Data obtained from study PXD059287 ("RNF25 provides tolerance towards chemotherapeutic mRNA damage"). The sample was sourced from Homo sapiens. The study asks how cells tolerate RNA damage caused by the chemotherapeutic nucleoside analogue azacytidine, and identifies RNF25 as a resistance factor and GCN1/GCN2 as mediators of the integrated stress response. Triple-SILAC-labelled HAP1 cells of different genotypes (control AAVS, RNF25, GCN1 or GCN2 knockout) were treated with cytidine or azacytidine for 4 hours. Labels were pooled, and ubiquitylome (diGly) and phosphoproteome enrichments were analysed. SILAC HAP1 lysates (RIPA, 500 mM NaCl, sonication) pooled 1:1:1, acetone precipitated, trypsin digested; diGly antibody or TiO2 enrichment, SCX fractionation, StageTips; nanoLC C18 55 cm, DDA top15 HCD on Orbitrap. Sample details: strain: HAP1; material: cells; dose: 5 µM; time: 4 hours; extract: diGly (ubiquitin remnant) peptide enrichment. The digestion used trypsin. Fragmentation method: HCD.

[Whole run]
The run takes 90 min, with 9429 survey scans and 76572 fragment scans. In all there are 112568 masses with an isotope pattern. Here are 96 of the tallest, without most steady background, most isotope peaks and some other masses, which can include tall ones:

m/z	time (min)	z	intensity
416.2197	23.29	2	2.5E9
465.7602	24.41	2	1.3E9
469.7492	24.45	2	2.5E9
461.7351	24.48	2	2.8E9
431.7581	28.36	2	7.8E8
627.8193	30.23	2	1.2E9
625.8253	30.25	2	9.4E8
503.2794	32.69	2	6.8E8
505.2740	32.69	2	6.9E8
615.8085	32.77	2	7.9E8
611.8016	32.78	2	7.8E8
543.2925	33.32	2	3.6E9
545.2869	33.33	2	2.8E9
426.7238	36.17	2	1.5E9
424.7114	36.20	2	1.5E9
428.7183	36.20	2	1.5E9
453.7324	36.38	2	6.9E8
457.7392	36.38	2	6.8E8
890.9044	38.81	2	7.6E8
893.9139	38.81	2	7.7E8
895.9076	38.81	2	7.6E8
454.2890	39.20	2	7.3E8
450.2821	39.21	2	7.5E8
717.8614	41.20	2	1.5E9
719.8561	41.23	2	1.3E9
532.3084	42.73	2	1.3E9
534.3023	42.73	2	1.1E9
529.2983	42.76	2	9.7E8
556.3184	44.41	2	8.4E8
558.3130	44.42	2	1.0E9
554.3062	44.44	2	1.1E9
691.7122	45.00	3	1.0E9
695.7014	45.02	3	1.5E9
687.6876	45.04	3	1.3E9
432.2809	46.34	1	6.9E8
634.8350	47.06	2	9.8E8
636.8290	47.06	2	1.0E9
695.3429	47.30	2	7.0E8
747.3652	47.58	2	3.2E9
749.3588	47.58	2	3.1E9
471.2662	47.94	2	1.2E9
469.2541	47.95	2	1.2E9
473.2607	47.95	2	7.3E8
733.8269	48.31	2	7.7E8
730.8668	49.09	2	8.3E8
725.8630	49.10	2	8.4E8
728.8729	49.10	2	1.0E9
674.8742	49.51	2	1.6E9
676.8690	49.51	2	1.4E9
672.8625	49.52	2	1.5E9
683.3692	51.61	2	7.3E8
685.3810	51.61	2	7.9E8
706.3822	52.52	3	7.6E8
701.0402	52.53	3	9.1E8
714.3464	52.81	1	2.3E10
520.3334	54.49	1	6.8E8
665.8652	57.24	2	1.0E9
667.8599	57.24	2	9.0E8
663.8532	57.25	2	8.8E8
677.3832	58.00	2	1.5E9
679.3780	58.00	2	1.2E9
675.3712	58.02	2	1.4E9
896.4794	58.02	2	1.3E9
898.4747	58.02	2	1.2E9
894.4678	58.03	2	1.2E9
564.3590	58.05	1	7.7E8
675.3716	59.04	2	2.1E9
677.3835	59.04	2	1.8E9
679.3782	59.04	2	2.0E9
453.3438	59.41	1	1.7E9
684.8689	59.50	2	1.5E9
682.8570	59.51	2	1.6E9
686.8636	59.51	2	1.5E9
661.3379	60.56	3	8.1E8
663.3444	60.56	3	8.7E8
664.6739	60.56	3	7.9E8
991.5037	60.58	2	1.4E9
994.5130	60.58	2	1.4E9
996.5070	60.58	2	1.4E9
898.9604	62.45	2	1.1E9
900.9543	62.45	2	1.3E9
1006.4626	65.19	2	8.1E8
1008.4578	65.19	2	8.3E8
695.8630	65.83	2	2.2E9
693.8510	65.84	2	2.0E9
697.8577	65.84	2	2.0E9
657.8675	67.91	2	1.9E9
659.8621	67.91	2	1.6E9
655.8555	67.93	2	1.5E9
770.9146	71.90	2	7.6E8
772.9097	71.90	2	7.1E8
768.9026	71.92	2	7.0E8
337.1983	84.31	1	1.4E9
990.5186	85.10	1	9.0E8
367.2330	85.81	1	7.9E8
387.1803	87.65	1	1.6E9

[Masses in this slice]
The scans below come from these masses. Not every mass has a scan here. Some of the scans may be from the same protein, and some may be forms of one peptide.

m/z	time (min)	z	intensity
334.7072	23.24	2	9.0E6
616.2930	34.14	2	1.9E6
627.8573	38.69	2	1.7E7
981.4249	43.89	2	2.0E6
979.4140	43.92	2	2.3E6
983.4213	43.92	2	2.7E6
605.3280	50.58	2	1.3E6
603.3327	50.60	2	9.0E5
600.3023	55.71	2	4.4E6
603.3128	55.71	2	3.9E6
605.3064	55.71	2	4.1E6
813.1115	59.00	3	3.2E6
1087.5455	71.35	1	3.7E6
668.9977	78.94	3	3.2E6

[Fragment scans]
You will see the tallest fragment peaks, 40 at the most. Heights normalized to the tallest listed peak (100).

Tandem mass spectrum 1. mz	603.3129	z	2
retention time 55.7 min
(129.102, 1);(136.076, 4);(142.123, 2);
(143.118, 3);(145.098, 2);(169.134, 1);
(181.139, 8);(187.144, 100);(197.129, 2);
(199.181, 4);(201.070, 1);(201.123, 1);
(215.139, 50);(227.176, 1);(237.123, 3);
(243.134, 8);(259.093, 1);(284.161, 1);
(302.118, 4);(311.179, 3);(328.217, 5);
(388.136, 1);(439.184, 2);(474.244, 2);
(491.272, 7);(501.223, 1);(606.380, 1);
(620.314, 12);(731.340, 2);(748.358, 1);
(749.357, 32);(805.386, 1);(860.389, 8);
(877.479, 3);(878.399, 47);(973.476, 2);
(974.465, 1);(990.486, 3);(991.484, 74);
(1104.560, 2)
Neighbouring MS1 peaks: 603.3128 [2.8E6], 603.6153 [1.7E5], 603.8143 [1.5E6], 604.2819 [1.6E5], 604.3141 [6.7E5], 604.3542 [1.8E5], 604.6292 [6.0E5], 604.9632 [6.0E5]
Call: TLLEEEYFR[+6.0201] (99%)
Marked peaks: 187.14 a2+, 991.48 y7+, 215.14 b2+, 749.36 y5+, 620.31 y4+, 243.13 LE internal, 181.14 y1+, 491.27 y3+, 136.08 imm. Y, 199.18 LL-CO internal, 311.18 y2-NH3+, 731.34 y5-H2O+, 1104.56 y8+, 474.24 y3-NH3+, 197.13 b2-H2O+, 973.48 y7-H2O+, 227.18 LL internal, 388.14 EEE internal, 259.09 EE internal, 501.22 LEEE internal, 974.47 y7-NH3+

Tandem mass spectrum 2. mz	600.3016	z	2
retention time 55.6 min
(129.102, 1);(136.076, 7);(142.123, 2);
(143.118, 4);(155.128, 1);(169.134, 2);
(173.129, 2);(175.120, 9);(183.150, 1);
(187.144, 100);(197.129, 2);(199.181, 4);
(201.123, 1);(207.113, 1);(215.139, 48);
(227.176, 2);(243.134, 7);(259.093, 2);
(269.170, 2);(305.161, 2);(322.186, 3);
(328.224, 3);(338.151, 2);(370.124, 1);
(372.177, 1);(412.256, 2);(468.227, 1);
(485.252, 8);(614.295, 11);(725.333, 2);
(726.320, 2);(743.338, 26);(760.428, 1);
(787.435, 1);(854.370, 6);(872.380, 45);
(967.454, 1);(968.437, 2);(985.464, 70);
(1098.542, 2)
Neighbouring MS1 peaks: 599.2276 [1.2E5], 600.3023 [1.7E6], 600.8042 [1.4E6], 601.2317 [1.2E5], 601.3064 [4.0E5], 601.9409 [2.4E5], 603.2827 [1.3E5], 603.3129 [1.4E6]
Compared with scan 1, the neutral mass is about 6.02 Da lighter. Shared peaks include that scan's b2+. Shifted by that mass: that scan's y1+ to 175.12, y3+ to 485.25, y4+ to 614.30, y5+ to 743.34, y7+ to 985.46.
Call: TLLEEEYFR (99%)
Marked peaks: 187.14 a2+, 985.46 y7+, 215.14 b2+, 872.38 y6+, 743.34 y5+, 614.30 y4+, 175.12 y1+, 485.25 y3+, 243.13 LE internal, 136.08 imm. Y, 854.37 y6-H2O+, 199.18 LL-CO internal, 328.22 b3+, 322.19 y2+, 725.33 y5-H2O+, 305.16 y2-NH3+, 197.13 b2-H2O+, 259.09 EE internal, 1098.54 y8+, 227.18 LL internal, 968.44 y7-NH3+, 468.23 y3-NH3+, 967.45 y7-H2O+, 372.18 LEE internal

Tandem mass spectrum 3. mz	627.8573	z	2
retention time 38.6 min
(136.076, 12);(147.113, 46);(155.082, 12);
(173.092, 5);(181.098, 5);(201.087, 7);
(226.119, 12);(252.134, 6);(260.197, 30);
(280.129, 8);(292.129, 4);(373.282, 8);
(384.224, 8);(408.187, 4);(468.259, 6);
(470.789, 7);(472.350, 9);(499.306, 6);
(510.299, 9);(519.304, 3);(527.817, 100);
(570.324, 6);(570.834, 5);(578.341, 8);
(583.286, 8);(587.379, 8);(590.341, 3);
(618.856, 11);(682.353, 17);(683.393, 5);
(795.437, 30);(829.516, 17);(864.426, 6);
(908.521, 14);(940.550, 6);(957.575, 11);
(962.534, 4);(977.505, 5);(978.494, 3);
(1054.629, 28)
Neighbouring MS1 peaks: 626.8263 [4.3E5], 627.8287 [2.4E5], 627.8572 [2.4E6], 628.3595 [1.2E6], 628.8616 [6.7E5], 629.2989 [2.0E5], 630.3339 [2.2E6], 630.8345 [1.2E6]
Call: [+42.0106]-GTPQK[+114.0429]DVIIK (99%)
Marked peaks: 527.82 y8++, 147.11 y1+, 260.20 y2+, 795.44 PQK[+114.0429]DVI internal, 1054.63 y8+, 829.52 y6+, 682.35 PQK[+114.0429]DV internal, 226.12 PQ internal, 957.58 y7+, 618.86 p-H2O++, 472.35 y4+, 280.13 b3-H2O+, 373.28 y3+, 583.29 PQK[+114.0429]D internal, 587.38 y5+, 578.34 y9++, 201.09 b2+, 940.55 y7-NH3+, 468.26 PQK[+114.0429] internal, 864.43 b7-H2O+, 570.32 K[+114.0429]DVI internal, 977.51 b8-H2O+, 173.09 a2+, 408.19 b4-H2O+, 519.30 y8-NH3++, 978.49 b8-NH3+

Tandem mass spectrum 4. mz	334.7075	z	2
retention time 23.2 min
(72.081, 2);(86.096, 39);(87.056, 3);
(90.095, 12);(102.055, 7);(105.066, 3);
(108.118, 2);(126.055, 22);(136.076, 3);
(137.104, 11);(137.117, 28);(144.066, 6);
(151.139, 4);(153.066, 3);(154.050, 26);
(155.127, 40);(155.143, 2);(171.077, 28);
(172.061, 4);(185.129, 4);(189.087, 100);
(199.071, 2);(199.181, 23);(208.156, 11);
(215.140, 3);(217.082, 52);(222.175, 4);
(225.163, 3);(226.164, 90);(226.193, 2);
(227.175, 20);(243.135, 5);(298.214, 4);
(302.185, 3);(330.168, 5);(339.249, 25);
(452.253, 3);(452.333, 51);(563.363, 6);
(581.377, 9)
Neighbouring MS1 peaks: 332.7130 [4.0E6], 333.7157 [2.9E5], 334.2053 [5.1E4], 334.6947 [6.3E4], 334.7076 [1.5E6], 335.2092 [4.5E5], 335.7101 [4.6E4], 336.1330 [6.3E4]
Call: unassigned

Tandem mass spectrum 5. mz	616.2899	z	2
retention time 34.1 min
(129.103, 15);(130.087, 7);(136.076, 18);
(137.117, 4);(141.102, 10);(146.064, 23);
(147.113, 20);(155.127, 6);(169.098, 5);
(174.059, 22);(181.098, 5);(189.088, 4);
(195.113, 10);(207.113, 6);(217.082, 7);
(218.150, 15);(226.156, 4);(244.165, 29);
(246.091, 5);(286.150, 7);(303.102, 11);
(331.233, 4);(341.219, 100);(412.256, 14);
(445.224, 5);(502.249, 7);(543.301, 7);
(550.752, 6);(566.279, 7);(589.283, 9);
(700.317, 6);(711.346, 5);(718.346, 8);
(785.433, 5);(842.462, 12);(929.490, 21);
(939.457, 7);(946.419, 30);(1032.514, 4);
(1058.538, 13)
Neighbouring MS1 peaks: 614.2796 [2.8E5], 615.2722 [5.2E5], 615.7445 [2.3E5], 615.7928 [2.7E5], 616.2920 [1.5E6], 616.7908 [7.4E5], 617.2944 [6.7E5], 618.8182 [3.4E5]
Call: [+42.0106]-MESGK[+114.0429]MAPPK (90%)
Marked peaks: 341.22 y3+, 244.17 y2+, 146.06 a1+, 174.06 b1+, 929.49 y8+, 147.11 y1+, 129.10 y1-H2O+, 412.26 y4+, 1058.54 y9+, 842.46 y7+, 303.10 b2+, 195.11 PP internal, 141.10 AP-CO internal, 502.25 GK[+114.0429]MA internal, 130.09 y1-NH3+, 217.08 ES internal, 543.30 y5+, 445.22 K[+114.0429]MA internal, 785.43 y6+, 169.10 AP internal, 189.09 ES-CO internal, 226.16 y2-H2O+

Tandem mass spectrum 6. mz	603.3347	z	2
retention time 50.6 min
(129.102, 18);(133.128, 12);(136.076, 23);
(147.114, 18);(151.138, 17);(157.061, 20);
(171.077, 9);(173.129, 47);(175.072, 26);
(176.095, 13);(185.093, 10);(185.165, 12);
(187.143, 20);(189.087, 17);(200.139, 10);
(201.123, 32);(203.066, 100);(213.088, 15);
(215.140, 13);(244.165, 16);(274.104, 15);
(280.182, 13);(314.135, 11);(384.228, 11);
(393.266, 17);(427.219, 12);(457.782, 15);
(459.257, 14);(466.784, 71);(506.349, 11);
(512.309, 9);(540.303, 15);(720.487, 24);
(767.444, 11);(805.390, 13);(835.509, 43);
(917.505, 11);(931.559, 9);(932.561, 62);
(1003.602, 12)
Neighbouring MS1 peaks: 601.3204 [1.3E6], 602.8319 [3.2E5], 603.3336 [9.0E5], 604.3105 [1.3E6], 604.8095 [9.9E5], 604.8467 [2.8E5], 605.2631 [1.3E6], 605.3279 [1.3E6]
Call: SDAPDTLLLEK[+4.0251] (99%)
Marked peaks: 203.07 b2+, 466.78 y8++, 932.56 y8+, 835.51 y7+, 175.07 a2+, 720.49 y6+, 187.14 TL-CO internal, 151.14 y1+, 393.27 y3+, 274.10 b3+, 213.09 PD internal, 457.78 y8-H2O++, 540.30 PDTLL internal, 215.14 TL internal, 280.18 y2+, 1003.60 y9+, 133.13 y1-H2O+, 427.22 PDTL internal, 314.14 PDT internal, 506.35 y4+, 185.09 PD-CO internal

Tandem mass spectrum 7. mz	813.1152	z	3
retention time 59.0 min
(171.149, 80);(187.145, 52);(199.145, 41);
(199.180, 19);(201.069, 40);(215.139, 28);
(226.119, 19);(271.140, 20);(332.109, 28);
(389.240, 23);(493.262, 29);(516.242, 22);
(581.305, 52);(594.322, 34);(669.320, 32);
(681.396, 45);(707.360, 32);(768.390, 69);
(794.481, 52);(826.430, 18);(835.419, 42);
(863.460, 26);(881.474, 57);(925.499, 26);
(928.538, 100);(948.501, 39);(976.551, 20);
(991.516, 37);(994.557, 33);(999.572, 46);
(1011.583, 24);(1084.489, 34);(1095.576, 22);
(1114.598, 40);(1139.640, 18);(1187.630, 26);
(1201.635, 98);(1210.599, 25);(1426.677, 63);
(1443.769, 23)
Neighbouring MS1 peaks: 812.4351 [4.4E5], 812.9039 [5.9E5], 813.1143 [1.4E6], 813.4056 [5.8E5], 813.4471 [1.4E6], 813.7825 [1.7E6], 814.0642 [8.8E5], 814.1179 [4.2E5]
Call: [+42.0106]-GTPQKDVIIK[+114.0429]SDAPDTLLLEK (90%)
Marked peaks: 928.54 y8+, 1201.64 y11+, 768.39 b7+, 881.47 b8+, 999.57 y9+, 681.40 PQKDVI internal, 1114.60 y10+, 994.56 b9+, 669.32 b6+, 863.46 b8-H2O+, 1443.77 y12+, 389.24 y3+, 516.24 K[+114.0429]SDA internal, 976.55 b9-H2O+

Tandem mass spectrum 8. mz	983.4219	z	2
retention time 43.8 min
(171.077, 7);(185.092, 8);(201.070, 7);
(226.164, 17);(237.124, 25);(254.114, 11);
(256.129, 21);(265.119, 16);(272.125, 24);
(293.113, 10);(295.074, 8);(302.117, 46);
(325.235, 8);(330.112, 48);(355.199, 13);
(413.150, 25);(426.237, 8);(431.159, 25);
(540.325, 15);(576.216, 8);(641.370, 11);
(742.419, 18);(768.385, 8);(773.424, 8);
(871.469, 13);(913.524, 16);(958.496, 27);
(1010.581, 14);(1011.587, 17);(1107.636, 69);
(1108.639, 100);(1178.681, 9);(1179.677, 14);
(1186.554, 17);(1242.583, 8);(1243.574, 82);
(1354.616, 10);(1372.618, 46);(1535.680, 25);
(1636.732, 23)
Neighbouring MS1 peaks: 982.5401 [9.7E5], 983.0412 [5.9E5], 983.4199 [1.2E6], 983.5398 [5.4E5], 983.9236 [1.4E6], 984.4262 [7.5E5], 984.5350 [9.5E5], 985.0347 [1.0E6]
Call: TC[+125.0477]TYEGC[+125.0477]SETTSQVAK[+8.0142] (90%)
Marked peaks: 1243.57 y11+, 330.11 b2+, 302.12 a2+, 1372.62 y12+, 958.50 y9+, 431.16 b3+, 413.15 b3-H2O+, 1535.68 y13+, 237.12 TY-CO internal, 1636.73 y14+, 742.42 y7+, 1186.55 y10+, 226.16 y2+, 265.12 TY internal, 540.33 y5+, 871.47 y8+, 641.37 y6+, 1354.62 y12-H2O+, 293.11 YE internal, 576.22 b4-H2O+, 325.24 y3+

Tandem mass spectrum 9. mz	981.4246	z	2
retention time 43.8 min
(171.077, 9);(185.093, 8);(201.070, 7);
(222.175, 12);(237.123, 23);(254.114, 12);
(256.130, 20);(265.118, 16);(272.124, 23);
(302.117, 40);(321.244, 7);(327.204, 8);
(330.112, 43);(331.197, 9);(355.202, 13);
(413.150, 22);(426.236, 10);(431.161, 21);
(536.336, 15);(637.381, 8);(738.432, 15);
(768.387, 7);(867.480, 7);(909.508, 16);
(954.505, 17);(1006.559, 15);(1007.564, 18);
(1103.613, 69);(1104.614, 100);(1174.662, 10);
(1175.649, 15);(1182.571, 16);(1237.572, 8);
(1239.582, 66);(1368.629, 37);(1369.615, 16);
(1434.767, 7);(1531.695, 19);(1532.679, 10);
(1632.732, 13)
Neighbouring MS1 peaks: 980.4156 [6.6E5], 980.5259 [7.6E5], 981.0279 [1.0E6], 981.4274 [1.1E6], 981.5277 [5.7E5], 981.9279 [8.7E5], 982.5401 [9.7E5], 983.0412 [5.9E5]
Against scan 8, this peptide measures about 3.99 Da lighter. Shared peaks include scan 8's b2+ and b3+. Shifted by that mass: scan 8's y2+ to 222.18, y3+ to 321.24, y5+ to 536.34, y6+ to 637.38, y7+ to 738.43.
Call: TC[+125.0477]TYEGC[+125.0477]SETTSQVAK[+4.0251] (90%)
Marked peaks: 1239.58 y11+, 330.11 b2+, 302.12 a2+, 1368.63 y12+, 237.12 TY-CO internal, 413.15 b3-H2O+, 431.16 b3+, 1531.70 y13+, 954.51 y9+, 265.12 TY internal, 1182.57 y10+, 738.43 y7+, 536.34 y5+, 1632.73 y14+, 222.18 y2+, 637.38 y6+, 867.48 y8+, 321.24 y3+

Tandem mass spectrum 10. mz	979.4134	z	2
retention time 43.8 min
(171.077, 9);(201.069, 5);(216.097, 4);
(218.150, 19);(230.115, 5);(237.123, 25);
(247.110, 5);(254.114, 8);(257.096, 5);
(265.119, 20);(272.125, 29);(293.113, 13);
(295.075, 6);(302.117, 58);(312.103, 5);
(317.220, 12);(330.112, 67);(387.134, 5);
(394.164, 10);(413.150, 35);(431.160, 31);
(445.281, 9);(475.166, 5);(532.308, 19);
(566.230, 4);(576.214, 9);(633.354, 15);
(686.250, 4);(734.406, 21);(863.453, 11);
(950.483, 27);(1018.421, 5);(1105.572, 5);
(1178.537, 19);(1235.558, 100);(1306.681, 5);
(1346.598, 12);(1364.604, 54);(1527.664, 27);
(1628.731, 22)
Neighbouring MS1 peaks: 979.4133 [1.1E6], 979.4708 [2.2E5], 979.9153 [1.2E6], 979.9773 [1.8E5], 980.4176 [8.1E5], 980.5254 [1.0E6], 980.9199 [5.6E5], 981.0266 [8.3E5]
Relative to scan 9, the neutral mass is about 4.02 Da lighter. Recurring here: that scan's b2+ and b3+. Moved by the same mass: scan 9's y2+ to 218.15, y3+ to 317.22, y5+ to 532.31, y6+ to 633.35, y7+ to 734.41.
Call: TC[+125.0477]TYEGC[+125.0477]SETTSQVAK (90%)
Marked peaks: 1235.56 y11+, 330.11 b2+, 302.12 a2+, 1364.60 y12+, 413.15 b3-H2O+, 431.16 b3+, 950.48 y9+, 1527.66 y13+, 237.12 TY-CO internal, 734.41 y7+, 265.12 TY internal, 1178.54 y10+, 532.31 y5+, 218.15 y2+, 633.35 y6+, 293.11 YE internal, 317.22 y3+, 1346.60 y12-H2O+, 863.45 y8+, 394.16 TYE internal, 576.21 b4-H2O+, 445.28 y4+, 247.11 TY-H2O internal, 312.10 b2-H2O+, 216.10 SQ internal

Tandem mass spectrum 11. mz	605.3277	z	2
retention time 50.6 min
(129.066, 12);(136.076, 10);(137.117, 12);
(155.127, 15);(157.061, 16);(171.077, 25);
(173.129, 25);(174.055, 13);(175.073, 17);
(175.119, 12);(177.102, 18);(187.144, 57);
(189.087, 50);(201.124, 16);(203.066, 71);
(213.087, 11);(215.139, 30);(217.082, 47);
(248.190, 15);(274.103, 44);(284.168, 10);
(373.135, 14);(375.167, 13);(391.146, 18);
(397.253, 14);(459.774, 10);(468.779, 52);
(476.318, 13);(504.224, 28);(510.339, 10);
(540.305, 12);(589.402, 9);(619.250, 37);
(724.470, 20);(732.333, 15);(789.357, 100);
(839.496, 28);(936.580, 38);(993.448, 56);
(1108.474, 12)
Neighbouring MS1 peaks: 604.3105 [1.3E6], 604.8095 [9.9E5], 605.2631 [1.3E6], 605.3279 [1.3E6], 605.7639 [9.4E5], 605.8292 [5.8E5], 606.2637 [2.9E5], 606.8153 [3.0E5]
Relative to scan 6, this peptide measures about 3.99 Da heavier. The peaks in common include scan 6's b2+ and b3+. Moved by the same mass: scan 6's y1+ to 155.13, y2+ to 284.17, y3+ to 397.25, y4+ to 510.34, y6+ to 724.47.
Call: SDAPDTLLLEK[+8.0142] (99%)
Marked peaks: 203.07 b2+, 468.78 y8++, 274.10 b3+, 839.50 y7+, 724.47 y6+, 175.07 a2+, 155.13 y1+, 397.25 y3+, 540.31 PDTLL internal, 137.12 y1-H2O+, 284.17 y2+, 510.34 y4+, 459.77 y8-H2O++

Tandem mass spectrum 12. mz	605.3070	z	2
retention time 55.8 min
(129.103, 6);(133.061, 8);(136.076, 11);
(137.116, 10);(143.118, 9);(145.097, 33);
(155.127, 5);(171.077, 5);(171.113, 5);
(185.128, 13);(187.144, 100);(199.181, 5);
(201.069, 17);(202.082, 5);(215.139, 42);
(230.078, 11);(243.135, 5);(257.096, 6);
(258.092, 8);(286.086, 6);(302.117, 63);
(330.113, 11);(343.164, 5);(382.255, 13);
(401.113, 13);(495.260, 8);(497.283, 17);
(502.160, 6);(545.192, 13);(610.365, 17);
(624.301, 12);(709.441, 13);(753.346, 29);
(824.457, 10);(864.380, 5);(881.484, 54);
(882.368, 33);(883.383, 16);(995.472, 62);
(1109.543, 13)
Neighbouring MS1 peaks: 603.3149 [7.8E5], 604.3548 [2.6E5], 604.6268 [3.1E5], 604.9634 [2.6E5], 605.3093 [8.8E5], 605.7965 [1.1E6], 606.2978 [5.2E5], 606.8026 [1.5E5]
Compared with scan 2, this peptide measures about 10.01 Da heavier. Shared peaks include scan 2's b2+. Moved by the same mass: scan 2's y1+ to 185.13, y3+ to 495.26, y4+ to 624.30, y5+ to 753.35, y7+ to 995.47.
Call: TLLEEEYFR[+10.0083] (99%)
Marked peaks: 187.14 a2+, 995.47 y7+, 215.14 b2+, 753.35 y5+, 185.13 y1+, 624.30 y4+, 136.08 imm. Y, 495.26 y3+, 864.38 y6-H2O+

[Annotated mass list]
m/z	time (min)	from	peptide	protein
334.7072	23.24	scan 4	unknown	-
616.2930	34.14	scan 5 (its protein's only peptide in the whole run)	[+42.0106]-MESGK[+114.0429]MAPPK	TAF9B (rests on one peptide)
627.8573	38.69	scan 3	[+42.0106]-GTPQK[+114.0429]DVIIK	RABGGTB
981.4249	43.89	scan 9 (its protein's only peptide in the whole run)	TC[+125.0477]TYEGC[+125.0477]SETTSQVAK[+4.0251]	RFXAP (rests on one peptide)
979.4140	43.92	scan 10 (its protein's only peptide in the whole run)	TC[+125.0477]TYEGC[+125.0477]SETTSQVAK	RFXAP (rests on one peptide)
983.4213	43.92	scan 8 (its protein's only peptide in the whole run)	TC[+125.0477]TYEGC[+125.0477]SETTSQVAK[+8.0142]	RFXAP (rests on one peptide)
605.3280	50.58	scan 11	SDAPDTLLLEK[+8.0142]	RABGGTB
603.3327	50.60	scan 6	SDAPDTLLLEK[+4.0251]	RABGGTB
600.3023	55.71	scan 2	TLLEEEYFR	MSH6
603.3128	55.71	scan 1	TLLEEEYFR[+6.0201]	MSH6
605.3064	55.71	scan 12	TLLEEEYFR[+10.0083]	MSH6
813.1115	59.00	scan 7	[+42.0106]-GTPQKDVIIK[+114.0429]SDAPDTLLLEK	RABGGTB
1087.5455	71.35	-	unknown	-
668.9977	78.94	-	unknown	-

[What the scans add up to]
- Scans 3, 6, 7 and 11: 3 peptides of Geranylgeranyl transferase type-2 subunit beta (RABGGTB, P53611). These scans cover residues 2-22 of its 331 residues.